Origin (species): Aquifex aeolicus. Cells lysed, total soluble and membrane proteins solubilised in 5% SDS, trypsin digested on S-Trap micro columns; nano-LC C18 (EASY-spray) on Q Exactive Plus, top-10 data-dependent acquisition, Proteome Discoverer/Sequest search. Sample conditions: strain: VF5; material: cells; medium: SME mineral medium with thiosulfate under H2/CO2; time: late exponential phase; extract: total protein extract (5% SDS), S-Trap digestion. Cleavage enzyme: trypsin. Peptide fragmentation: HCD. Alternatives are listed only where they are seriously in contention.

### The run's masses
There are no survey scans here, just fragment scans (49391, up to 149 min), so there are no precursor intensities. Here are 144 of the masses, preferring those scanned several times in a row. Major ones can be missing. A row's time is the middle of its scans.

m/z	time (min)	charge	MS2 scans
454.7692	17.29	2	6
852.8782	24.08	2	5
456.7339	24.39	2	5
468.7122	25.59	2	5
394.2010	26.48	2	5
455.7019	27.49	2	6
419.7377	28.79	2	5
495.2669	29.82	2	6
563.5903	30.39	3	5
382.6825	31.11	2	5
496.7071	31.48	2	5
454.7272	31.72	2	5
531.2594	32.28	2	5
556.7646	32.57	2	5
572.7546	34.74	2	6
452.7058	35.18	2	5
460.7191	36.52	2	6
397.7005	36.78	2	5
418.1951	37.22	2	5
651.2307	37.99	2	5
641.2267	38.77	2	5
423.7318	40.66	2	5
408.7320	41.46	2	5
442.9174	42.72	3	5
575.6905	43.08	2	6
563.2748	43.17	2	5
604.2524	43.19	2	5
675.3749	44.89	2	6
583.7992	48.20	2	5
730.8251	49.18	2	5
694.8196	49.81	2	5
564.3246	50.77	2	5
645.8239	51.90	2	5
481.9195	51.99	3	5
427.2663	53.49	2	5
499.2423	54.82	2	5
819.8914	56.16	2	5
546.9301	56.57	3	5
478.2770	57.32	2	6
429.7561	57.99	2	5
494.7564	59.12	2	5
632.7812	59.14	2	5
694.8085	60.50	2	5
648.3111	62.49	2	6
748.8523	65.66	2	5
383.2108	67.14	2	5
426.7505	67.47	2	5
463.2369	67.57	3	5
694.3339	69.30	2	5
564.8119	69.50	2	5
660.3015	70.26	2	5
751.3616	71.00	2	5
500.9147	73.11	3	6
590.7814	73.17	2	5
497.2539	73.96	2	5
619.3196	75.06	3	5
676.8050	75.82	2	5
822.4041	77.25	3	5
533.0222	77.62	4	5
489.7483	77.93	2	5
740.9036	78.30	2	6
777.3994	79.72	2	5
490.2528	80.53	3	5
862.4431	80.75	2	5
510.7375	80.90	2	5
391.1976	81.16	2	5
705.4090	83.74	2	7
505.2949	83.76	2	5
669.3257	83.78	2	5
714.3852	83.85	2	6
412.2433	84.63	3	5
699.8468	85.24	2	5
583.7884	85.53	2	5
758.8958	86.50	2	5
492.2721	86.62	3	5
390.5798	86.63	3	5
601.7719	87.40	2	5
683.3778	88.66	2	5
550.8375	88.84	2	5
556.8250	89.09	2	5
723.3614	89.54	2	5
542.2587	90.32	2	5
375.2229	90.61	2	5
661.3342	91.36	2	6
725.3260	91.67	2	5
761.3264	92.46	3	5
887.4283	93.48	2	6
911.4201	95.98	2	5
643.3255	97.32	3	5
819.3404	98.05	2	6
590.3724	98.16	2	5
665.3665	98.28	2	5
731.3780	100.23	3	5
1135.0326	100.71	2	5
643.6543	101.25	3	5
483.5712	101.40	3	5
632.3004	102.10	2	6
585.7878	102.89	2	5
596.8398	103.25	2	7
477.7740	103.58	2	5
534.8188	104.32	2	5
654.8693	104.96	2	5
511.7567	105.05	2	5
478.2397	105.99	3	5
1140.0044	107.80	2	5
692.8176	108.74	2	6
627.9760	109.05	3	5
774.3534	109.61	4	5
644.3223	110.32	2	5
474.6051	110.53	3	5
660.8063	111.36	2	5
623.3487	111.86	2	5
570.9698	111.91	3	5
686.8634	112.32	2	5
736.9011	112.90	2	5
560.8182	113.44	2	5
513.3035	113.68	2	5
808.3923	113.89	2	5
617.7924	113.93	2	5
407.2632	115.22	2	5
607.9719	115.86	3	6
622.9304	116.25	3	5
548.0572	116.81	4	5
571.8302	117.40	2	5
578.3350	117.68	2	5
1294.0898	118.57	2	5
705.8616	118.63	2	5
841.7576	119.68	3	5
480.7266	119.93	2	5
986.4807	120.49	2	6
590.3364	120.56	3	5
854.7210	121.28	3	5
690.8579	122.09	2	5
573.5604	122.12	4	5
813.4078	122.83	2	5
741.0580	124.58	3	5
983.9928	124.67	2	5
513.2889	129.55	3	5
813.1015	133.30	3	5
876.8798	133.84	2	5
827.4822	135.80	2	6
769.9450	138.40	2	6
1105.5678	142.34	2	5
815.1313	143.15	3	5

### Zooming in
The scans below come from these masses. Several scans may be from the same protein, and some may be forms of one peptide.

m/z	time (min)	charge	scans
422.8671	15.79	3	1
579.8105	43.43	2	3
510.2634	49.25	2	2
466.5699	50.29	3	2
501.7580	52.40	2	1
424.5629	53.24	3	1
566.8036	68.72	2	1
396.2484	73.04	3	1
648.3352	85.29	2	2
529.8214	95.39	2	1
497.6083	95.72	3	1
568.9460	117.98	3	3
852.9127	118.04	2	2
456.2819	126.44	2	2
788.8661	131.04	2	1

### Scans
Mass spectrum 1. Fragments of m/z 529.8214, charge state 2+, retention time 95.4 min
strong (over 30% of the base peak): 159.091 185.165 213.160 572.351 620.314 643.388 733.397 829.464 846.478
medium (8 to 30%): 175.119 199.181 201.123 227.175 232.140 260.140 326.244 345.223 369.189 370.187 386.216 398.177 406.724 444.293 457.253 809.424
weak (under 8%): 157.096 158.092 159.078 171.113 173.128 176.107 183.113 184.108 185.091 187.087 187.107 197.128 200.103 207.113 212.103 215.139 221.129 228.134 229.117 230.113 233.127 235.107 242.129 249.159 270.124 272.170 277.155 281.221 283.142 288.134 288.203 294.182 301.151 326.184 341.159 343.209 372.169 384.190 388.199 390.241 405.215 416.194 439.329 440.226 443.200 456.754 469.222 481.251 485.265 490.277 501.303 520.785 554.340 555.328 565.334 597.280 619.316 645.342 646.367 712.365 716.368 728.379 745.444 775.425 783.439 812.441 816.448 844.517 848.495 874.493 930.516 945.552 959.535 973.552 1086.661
Top hit: LVILYAPNR
Posterior probability: 0.99
Marked peaks: 158.092 y1-NH3+ | 175.119 y1+ | 184.108 int PN-CO | 185.165 a2+ | 199.181 int IL-CO | 207.113 int YA-CO | 212.103 int PN | 213.160 b2+ | 227.175 int IL | 235.107 int YA | 249.159 int LY-CO | 277.155 int LY | 283.142 int APN | 326.244 b3+ | 369.189 y3-NH3+ | 386.216 y3+ | 390.241 int ILY | 439.329 b4+ | 440.226 y4-NH3+ | 457.253 y4+ | 620.314 y5+ | 716.368 y6-NH3+ | 733.397 y6+ | 829.464 y7-NH3+ | 846.478 y7+ | 945.552 y8+

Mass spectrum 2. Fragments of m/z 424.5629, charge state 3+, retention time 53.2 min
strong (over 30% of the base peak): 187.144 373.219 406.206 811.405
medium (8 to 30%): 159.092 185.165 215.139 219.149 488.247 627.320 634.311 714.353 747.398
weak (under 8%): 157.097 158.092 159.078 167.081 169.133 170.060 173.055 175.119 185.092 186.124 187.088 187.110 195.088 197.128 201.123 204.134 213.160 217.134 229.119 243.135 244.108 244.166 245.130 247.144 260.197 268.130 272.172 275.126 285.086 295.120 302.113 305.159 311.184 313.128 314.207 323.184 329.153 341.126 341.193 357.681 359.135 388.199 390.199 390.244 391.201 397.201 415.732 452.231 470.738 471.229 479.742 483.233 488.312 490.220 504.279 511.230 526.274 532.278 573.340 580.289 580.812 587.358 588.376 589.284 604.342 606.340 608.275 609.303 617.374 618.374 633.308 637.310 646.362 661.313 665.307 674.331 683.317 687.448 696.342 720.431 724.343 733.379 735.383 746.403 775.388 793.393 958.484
Top hit: TIVFPSTGQHGK
Posterior probability: 0.99
Marked peaks: 157.097 int PS-CO | 159.078 int TG | 167.081 int PS-H2O | 185.092 int PS | 185.165 int IV-CO | 186.124 y2-H2O+ | 187.110 y2-NH3+ | 187.144 a2+ | 195.088 int HG | 197.128 b2-H2O+ | 204.134 y2+ | 213.160 int IV | 215.139 b2+ | 217.134 int FP-CO | 219.149 int VF-CO | 245.130 int FP | 247.144 int VF | 305.159 y6-H2O++ | 314.207 b3+ | 323.184 y3-H2O+ | 341.193 y3+ | 357.681 y7++ | 397.201 y8-H2O++ | 406.206 y8++ | 470.738 y9-H2O++ | 471.229 y9-NH3++ | 479.742 y9++ | 526.274 y5+ | 608.275 int PSTGQH | 627.320 y6+ | 696.342 y7-H2O+ | 714.353 y7+ | 746.403 b7+ | 793.393 y8-H2O+ | 811.405 y8+

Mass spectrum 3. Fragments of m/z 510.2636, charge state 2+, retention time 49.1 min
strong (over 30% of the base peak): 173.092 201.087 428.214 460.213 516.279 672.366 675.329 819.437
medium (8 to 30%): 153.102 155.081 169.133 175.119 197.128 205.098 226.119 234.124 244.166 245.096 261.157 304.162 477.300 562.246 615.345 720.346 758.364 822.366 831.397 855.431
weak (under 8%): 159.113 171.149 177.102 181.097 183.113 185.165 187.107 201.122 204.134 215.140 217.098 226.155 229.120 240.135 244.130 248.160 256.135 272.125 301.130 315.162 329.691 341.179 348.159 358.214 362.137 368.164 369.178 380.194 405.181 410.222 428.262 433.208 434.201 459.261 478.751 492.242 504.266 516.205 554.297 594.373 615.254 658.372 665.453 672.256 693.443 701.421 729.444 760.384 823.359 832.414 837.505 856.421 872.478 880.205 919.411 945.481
Top hit: AEFGVGTNPK
Posterior probability: 0.99
Marked peaks: 173.092 a2+ | 201.087 b2+ | 226.155 y2-H2O+ | 244.166 y2+ | 341.179 y3-NH3+ | 348.159 b3+ | 358.214 y3+ | 405.181 b4+ | 410.222 y8++ | 433.208 int EFGV | 459.261 y4+ | 516.279 y5+ | 615.345 y6+ | 672.366 y7+ | 819.437 y8+

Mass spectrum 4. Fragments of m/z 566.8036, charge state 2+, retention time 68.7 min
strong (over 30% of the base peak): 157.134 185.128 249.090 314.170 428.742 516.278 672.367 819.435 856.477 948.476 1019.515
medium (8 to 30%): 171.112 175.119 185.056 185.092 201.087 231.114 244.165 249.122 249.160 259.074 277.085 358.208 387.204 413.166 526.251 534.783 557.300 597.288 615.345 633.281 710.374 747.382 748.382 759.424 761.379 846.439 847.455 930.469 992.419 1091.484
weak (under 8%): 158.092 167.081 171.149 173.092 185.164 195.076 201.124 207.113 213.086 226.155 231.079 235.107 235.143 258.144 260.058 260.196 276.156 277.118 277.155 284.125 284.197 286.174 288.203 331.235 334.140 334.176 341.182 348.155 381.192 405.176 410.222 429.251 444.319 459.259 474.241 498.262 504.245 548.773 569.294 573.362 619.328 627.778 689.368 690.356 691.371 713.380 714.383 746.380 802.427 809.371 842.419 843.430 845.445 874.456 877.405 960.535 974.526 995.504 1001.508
Relative to scan 3, the neutral mass is about 113.08 Da heavier. Shared peaks include scan 3's y2+, y3+, y4+, y5+, y6+, y7+, y8+ and y8++. Moved by the same mass: that scan's b2+ to 314.170 (b3+ here).
Top hit: IAEFGVGTNPK
Posterior probability: 0.99
Marked peaks: 157.134 a2+ | 173.092 int AE-CO | 185.128 b2+ | 201.087 int AE | 226.155 y2-H2O+ | 244.165 y2+ | 249.122 int EF-CO | 258.144 int VGT | 277.118 int EF | 286.174 a3+ | 314.170 b3+ | 334.140 int EFG | 341.182 y3-NH3+ | 348.155 int AEF | 358.208 y3+ | 405.176 int AEFG | 410.222 y8++ | 459.259 y4+ | 498.262 y5-H2O+ | 516.278 y5+ | 615.345 y6+ | 672.367 y7+ | 819.435 y8+ | 930.469 y9-H2O+ | 948.476 y9+ | 1001.508 y10-H2O+ | 1019.515 y10+

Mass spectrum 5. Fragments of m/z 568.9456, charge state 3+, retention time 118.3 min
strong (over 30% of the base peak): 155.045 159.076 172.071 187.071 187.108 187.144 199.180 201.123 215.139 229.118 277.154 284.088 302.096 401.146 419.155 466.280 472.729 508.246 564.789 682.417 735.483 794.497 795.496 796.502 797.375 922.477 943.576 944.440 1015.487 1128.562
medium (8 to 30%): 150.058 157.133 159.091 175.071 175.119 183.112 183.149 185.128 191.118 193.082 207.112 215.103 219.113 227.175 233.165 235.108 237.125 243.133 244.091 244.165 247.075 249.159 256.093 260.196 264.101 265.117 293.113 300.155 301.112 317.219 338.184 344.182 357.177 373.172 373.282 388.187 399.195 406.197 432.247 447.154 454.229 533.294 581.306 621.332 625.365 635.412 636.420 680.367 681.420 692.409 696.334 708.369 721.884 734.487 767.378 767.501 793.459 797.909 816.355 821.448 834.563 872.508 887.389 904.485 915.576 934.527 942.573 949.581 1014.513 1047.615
Top hit: GNEYLLAFTDDYRK
Posterior probability: 0.99
Marked peaks: 155.045 b2-NH3+ | 172.071 b2+ | 284.088 b3-NH3+ | 301.112 b3+ | 388.187 int EYL-H2O | 399.195 y6++ | 406.197 int EYL | 447.154 b4-NH3+ | 466.280 y3+ | 472.729 y7++ | 508.246 y8++ | 564.789 y9++ | 581.306 y4+ | 621.332 y10++ | 696.334 y5+ | 767.378 y12++ | 797.375 y6+ | 944.440 y7+ | 1015.487 y8+ | 1128.562 y9+

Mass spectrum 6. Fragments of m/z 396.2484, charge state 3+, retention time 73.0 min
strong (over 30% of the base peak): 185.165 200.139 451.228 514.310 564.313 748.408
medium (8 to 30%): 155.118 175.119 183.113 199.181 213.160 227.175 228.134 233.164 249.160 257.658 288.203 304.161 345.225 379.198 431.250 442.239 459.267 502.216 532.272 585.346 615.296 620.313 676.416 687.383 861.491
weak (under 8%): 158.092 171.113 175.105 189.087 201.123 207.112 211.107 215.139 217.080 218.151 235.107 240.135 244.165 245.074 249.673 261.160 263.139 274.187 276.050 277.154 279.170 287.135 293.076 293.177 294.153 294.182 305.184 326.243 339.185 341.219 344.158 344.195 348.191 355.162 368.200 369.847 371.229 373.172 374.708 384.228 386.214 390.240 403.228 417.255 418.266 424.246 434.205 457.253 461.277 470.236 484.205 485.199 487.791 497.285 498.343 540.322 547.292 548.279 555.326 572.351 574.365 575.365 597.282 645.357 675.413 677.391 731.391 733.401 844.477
Against scan 1, this peptide measures about 128.10 Da heavier. Recurring here: that scan's b2+ and b3+. Moved by the same mass: scan 1's y3+ to 514.310 (y4+ here), y4+ to 585.346 (y5+ here), y5+ to 748.408 (y6+ here), y6+ to 861.491 (y7+ here).
Top hit: LVILYAPNRK
Posterior probability: 0.99
Marked peaks: 185.165 a2+ | 213.160 b2+ | 257.658 y4++ | 293.177 y5++ | 326.243 b3+ | 348.191 int LYA | 374.708 y6++ | 390.240 p-H2O+++ | 417.255 y3+ | 431.250 y7++ | 461.277 int ILYA | 487.791 y8++ | 497.285 y4-NH3+ | 514.310 y4+ | 585.346 y5+ | 748.408 y6+ | 861.491 y7+

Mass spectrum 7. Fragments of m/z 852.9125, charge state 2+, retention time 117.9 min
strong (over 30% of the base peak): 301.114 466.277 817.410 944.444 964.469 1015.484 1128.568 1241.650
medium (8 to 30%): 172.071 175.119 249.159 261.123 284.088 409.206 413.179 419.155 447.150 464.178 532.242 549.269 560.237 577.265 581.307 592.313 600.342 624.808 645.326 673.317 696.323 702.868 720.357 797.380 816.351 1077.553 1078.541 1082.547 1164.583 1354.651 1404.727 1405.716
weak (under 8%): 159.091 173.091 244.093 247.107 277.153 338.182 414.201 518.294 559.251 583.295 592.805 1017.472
The same neutral mass as scan 5, in a different charge state and at about the same time. The peaks in common include scan 5's b3+, y3+, y4+, y5+, y6+, y7+, y8+ and y9+.
Top hit: GNEYLLAFTDDYRK
Posterior probability: 0.99
Marked peaks: 172.071 b2+ | 244.093 int NE | 249.159 int YL-CO | 277.153 int YL | 284.088 b3-NH3+ | 301.114 b3+ | 447.150 b4-NH3+ | 464.178 b4+ | 466.277 y3+ | 549.269 a5+ | 559.251 b5-H2O+ | 560.237 b5-NH3+ | 577.265 b5+ | 581.307 y4+ | 673.317 b6-NH3+ | 696.323 y5+ | 702.868 y11++ | 797.380 y6+ | 944.444 y7+ | 1015.484 y8+ | 1128.568 y9+ | 1241.650 y10+ | 1404.727 y11+

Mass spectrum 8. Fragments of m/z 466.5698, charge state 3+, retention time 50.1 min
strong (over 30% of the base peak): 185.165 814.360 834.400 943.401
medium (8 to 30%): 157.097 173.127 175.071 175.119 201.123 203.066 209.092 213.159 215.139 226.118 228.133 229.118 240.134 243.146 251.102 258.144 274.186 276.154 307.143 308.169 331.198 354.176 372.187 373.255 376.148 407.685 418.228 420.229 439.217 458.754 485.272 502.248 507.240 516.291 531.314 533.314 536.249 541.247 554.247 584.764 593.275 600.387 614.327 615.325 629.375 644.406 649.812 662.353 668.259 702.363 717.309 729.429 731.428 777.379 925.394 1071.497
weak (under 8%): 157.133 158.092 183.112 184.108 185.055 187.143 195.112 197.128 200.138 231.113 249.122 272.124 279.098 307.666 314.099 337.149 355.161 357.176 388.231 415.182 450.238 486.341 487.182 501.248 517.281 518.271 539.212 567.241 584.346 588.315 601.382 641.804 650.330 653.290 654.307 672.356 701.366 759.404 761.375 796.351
Top hit: VLNKEPYDYEK
Posterior probability: 0.99
Marked peaks: 185.165 a2+ | 213.159 b2+ | 258.144 y2-H2O+ | 276.154 y2+ | 354.176 int NKE-H2O | 372.187 int NKE | 376.148 int PYD | 407.685 y6++ | 439.217 y3+ | 485.272 int LNKE | 536.249 y8++ | 539.212 int PYDY | 554.247 y4+ | 584.346 b5+ | 584.764 y9-NH3++ | 593.275 y9++ | 649.812 y10++ | 668.259 int PYDYE | 717.309 y5+ | 796.351 y6-H2O+ | 814.360 y6+ | 925.394 y7-H2O+ | 943.401 y7+ | 1071.497 y8+

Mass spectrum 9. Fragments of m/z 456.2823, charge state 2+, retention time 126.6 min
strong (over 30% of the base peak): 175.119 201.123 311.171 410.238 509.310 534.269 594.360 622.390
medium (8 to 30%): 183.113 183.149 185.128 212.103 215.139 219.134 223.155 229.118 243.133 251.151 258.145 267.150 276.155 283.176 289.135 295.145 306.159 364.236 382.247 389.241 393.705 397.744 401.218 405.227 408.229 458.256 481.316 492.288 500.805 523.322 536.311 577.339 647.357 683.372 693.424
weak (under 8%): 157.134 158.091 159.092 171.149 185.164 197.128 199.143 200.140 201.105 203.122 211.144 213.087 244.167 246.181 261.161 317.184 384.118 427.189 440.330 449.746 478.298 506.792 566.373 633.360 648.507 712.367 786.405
Top hit: VPNVVIALS
Posterior probability: 0.98
Marked peaks: 197.128 b2+ | 201.123 y2-H2O+ | 219.134 y2+ | 283.176 a3+ | 311.171 b3+ | 382.247 a4+ | 410.238 b4+ | 481.316 a5+ | 492.288 b5-NH3+ | 509.310 b5+ | 523.322 int PNVVI | 594.360 int PNVVIA | 622.390 b6+ | 693.424 b7+

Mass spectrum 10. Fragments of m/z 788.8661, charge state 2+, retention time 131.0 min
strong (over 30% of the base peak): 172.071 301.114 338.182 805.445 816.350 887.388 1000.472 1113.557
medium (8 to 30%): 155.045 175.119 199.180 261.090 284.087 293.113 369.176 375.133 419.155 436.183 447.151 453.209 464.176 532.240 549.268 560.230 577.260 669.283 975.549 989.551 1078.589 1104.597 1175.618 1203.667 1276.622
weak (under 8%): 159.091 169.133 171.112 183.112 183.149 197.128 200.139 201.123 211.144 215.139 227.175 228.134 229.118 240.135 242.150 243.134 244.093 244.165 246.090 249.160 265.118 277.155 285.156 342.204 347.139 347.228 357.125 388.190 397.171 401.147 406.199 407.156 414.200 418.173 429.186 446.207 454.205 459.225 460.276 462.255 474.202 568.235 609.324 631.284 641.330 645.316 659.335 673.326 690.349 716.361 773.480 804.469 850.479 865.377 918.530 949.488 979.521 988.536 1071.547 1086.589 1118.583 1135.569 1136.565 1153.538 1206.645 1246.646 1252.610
Compared with scan 7, the neutral mass is about 128.09 Da lighter. Shared peaks include scan 7's b2+, b3+, b4+ and b5+. Moved by the same mass: scan 7's y3+ to 338.182 (y2+ here), y4+ to 453.209 (y3+ here), y5+ to 568.235 (y4+ here), y6+ to 669.283 (y5+ here), y7+ to 816.350 (y6+ here).
Top hit: GNEYLLAFTDDYR
Posterior probability: 0.99
Marked peaks: 155.045 b2-NH3+ | 172.071 b2+ | 175.119 y1+ | 199.180 int LL-CO | 227.175 int LL | 244.093 int NE | 249.160 int YL-CO | 265.118 int EY-CO | 277.155 int YL | 284.087 b3-NH3+ | 293.113 int EY | 301.114 b3+ | 338.182 y2+ | 406.199 int EYL | 407.156 int NEY | 436.183 y3-NH3+ | 447.151 b4-NH3+ | 453.209 y3+ | 464.176 b4+ | 549.268 a5+ | 560.230 b5-NH3+ | 568.235 y4+ | 577.260 b5+ | 669.283 y5+ | 690.349 b6+ | 816.350 y6+ | 887.388 y7+ | 1000.472 y8+ | 1113.557 y9+ | 1276.622 y10+
Further peaks fit a co-eluting peptide: GYKPVVVSSAMAGETDSLIELAK/3 at m/z 789.08, with 460.276 y4+ | 773.480 y7+ | 989.551 y9+ | 1175.618 y11+ | 1246.646 y12+

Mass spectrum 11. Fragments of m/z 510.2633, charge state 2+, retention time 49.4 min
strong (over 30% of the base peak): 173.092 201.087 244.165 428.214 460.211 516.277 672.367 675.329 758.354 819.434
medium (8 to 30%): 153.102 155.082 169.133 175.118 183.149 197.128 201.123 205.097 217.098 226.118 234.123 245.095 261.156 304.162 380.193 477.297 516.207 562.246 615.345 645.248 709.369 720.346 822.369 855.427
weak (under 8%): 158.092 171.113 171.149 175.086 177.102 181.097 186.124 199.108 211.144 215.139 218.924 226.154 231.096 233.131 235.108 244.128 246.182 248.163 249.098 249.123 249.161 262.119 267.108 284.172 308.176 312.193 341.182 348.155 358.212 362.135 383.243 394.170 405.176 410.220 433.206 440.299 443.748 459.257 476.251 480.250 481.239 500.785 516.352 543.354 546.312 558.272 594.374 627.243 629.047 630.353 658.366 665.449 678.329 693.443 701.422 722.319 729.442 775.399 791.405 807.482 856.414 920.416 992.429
Same precursor as scan 3 and at about the same time. Shared peaks include that scan's y2+, y3+, y4+, y5+, y6+, y7+, y8+ and y8++.
Top hit: AEFGVGTNPK
Posterior probability: 0.99
Marked peaks: 173.092 a2+ | 177.102 int FG-CO | 201.087 b2+ | 205.097 int FG | 226.154 y2-H2O+ | 244.165 y2+ | 308.176 y6++ | 341.182 y3-NH3+ | 348.155 b3+ | 358.212 y3+ | 405.176 b4+ | 410.220 y8++ | 433.206 int EFGV | 459.257 y4+ | 516.277 y5+ | 615.345 y6+ | 672.367 y7+ | 819.434 y8+

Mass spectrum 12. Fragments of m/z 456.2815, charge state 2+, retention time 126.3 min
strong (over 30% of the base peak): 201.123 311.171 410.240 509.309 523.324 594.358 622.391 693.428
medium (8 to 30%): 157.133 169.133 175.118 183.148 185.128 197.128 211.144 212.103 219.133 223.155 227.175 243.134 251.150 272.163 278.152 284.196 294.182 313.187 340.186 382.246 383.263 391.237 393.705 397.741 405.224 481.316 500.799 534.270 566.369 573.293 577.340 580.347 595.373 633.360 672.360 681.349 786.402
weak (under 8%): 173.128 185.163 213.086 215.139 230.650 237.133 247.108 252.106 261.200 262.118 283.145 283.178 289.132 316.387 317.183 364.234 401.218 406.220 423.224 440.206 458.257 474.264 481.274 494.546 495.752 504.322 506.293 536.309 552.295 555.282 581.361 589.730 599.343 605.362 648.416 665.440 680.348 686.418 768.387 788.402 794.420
The same precursor as scan 9 and at about the same time. The peaks in common include that scan's b2+, b3+, b4+, b5+, b6+, b7+ and y2+.
Top hit: VPNVVIALS
Posterior probability: 0.98
Marked peaks: 169.133 a2+ | 197.128 b2+ | 201.123 y2-H2O+ | 219.133 y2+ | 272.163 y3-H2O+ | 283.178 a3+ | 284.196 int VIA | 311.171 b3+ | 313.187 int NVV | 382.246 a4+ | 383.263 int VVIA | 410.240 b4+ | 481.316 a5+ | 509.309 b5+ | 523.324 int PNVVI | 594.358 int PNVVIA | 605.362 b6-NH3+ | 622.391 b6+ | 693.428 b7+

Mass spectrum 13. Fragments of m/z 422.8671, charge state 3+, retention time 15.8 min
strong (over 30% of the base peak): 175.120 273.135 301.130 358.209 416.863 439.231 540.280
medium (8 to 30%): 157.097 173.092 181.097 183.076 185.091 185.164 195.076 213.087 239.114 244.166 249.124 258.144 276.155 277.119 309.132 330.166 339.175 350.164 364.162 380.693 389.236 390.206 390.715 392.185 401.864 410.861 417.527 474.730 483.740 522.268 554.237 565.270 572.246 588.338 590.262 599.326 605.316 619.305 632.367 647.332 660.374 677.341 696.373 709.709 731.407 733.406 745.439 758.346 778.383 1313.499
Top hit: HYSTTHTTYR
Posterior probability: 0.99
Marked peaks: 175.120 y1+ | 239.114 int TH | 273.135 a2+ | 301.130 b2+ | 330.166 y5-H2O++ | 339.175 y5++ | 364.162 b6++ | 380.693 y6-H2O++ | 416.863 p-H2O+++ | 439.231 y3+ | 474.730 y8-H2O++ | 483.740 y8++ | 522.268 y4-H2O+ | 540.280 y4+ | 565.270 y9++ | 572.246 b5-H2O+ | 590.262 b5+ | 677.341 y5+ | 778.383 y6+

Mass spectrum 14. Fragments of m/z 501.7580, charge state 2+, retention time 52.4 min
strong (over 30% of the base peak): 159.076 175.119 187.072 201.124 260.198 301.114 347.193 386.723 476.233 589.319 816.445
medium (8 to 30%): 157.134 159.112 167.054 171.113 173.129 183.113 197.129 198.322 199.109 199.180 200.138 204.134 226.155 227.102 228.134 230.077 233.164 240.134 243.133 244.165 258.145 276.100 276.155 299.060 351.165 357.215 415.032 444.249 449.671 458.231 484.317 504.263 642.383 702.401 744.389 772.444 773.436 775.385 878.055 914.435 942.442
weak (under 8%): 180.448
Top hit: ADNILEAEK
Posterior probability: 0.99
Marked peaks: 159.076 a2+ | 187.072 b2+ | 258.145 y2-H2O+ | 276.155 y2+ | 301.114 b3+ | 347.193 y3+ | 476.233 y4+ | 589.319 y5+ | 702.401 y6+ | 816.445 y7+

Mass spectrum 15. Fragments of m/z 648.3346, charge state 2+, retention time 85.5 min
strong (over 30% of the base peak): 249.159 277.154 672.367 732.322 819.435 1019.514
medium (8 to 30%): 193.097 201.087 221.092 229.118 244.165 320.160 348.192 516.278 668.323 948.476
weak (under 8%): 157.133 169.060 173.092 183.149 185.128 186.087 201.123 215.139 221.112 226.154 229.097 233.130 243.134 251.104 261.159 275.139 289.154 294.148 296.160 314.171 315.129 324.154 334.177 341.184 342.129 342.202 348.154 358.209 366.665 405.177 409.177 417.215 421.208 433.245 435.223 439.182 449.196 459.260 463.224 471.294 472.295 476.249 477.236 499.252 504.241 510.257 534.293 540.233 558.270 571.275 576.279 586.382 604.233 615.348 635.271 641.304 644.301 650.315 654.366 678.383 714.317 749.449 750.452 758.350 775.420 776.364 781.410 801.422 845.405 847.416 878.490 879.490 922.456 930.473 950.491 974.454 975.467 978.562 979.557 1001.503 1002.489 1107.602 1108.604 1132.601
Compared with scan 4, the neutral mass is about 163.06 Da heavier. Shared peaks include that scan's y3+, y4+, y5+, y6+, y7+, y8+, y9+ and y10+. Moved by the same mass: scan 4's b2+ to 348.192 (b3+ here), b3+ to 477.236 (b4+ here).
Top hit: YIAEFGVGTNPK
Posterior probability: 0.99
Marked peaks: 157.133 int IA-CO | 173.092 int AE-CO | 185.128 int IA | 201.087 int AE | 226.154 y2-H2O+ | 244.165 y2+ | 249.159 a2+ | 277.154 b2+ | 296.160 int IAE-H2O | 314.171 int IAE | 341.184 y3-NH3+ | 348.154 int AEF | 348.192 b3+ | 358.209 y3+ | 405.177 int AEFG | 459.260 y4+ | 477.236 b4+ | 499.252 y5-NH3+ | 510.257 y10++ | 516.278 y5+ | 615.348 y6+ | 672.367 y7+ | 801.422 y8-H2O+ | 819.435 y8+ | 930.473 y9-H2O+ | 948.476 y9+ | 1001.503 y10-H2O+ | 1002.489 y10-NH3+ | 1019.514 y10+ | 1132.601 y11+
Further peaks fit a co-eluting peptide: GYVELPPEDM[+15.9949]K/2 at m/z 647.31, with 221.092 b2+ | 294.148 y2+ | 320.160 b3+ | 409.177 y3+ | 635.271 y5+ | 732.322 y6+ | 845.405 y7+ | 974.454 y8+

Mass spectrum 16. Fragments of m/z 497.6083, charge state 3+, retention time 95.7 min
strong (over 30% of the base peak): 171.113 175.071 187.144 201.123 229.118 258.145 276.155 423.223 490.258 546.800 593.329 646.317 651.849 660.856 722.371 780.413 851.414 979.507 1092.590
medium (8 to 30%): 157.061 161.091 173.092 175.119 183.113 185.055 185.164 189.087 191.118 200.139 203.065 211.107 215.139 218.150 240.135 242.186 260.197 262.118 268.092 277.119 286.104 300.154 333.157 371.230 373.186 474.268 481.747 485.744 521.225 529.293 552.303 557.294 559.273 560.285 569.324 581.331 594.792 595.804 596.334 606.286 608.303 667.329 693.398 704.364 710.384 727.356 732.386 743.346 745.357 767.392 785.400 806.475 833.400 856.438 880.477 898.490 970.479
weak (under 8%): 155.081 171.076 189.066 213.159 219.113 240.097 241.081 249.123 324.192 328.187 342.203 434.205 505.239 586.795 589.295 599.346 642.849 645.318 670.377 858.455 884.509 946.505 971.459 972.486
Top hit: AVEVLKEEGIFEK
Posterior probability: 0.99
Marked peaks: 171.113 b2+ | 185.164 int VL-CO | 201.123 int VE-CO | 211.107 int VE-H2O | 213.159 int VL | 229.118 int VE | 242.186 int LK | 249.123 int FE-CO | 258.145 y2-H2O+ | 276.155 y2+ | 277.119 int FE | 300.154 b3+ | 324.192 int EVL-H2O | 328.187 int VEV | 342.203 int EVL | 371.230 int LKE | 423.223 y3+ | 481.747 y8-NH3++ | 490.258 y8++ | 546.800 y9++ | 593.329 y5+ | 596.334 y10++ | 651.849 y11-H2O++ | 660.856 y11++ | 704.364 y6-H2O+ | 710.384 y12++ | 722.371 y6+ | 833.400 y7-H2O+ | 851.414 y7+ | 880.477 b8-H2O+ | 898.490 b8+ | 979.507 y8+ | 1092.590 y9+

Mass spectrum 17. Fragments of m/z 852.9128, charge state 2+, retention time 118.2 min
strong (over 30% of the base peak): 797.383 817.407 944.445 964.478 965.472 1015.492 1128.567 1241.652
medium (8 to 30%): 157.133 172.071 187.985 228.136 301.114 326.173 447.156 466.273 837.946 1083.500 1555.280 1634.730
Same precursor as scan 7 and at about the same time. Shared peaks include scan 7's b2+, b3+, y3+, y6+, y7+, y8+, y9+ and y10+.
Top hit: GNEYLLAFTDDYRK
Posterior probability: 0.99
Marked peaks: 172.071 b2+ | 301.114 b3+ | 466.273 y3+ | 797.383 y6+ | 944.445 y7+ | 1015.492 y8+ | 1128.567 y9+ | 1241.652 y10+

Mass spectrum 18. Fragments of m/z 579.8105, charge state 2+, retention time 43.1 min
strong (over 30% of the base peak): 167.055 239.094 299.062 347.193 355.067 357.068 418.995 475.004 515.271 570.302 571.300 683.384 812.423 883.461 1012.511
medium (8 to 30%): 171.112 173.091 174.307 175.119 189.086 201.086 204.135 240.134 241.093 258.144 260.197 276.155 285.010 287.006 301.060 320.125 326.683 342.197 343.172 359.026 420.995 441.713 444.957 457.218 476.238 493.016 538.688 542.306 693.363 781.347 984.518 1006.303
Relative to scan 14, the neutral mass is about 156.11 Da heavier. Shared peaks include scan 14's y2+, y3+ and y4+. Shifted by that mass: that scan's b2+ to 343.172 (b3+ here), b3+ to 457.218 (b4+ here).
Top hit: RADNILEAEK
Posterior probability: 0.99
Marked peaks: 258.144 y2-H2O+ | 276.155 y2+ | 342.197 b6++ | 343.172 b3+ | 347.193 y3+ | 457.218 b4+ | 476.238 y4+ | 542.306 a5+ | 570.302 b5+ | 571.300 p-NH3++ | 683.384 b6+ | 812.423 b7+ | 883.461 b8+ | 984.518 y9-H2O+ | 1012.511 b9+

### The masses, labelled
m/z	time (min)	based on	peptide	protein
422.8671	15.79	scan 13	HYSTTHTTYR	Uncharacterized protein (O66782)
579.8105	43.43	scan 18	RADNILEAEK	Uncharacterized protein (O66782)
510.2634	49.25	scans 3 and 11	AEFGVGTNPK	Uncharacterized protein (O66782)
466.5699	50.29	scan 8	VLNKEPYDYEK	Uncharacterized protein (O66782)
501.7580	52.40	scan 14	ADNILEAEK	Uncharacterized protein (O66782)
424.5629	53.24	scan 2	TIVFPSTGQHGK	Uncharacterized protein (O66782)
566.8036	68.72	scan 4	IAEFGVGTNPK	Uncharacterized protein (O66782)
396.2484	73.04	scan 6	LVILYAPNRK	Uncharacterized protein (O66782)
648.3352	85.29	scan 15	YIAEFGVGTNPK	Uncharacterized protein (O66782)
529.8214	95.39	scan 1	LVILYAPNR	Uncharacterized protein (O66782)
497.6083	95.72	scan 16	AVEVLKEEGIFEK	Uncharacterized protein (O66782)
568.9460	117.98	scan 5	GNEYLLAFTDDYRK	Uncharacterized protein (O66782)
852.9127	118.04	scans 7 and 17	GNEYLLAFTDDYRK	Uncharacterized protein (O66782)
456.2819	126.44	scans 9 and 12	VPNVVIALS	Uncharacterized protein (O66782)
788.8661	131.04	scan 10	GNEYLLAFTDDYR	Uncharacterized protein (O66782)

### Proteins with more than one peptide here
- Scans 1, 2, 3, 4, 5, 6, 7, 8, 9, 10, 11, 12, 13, 14, 15, 16, 17 and 18: 14 peptides of Uncharacterized protein (aq_492, O66782). These scans cover residues 18-31, 53-64, 79-102, 114-132, 235-244, 283-294 and 297-306 of its 312 residues.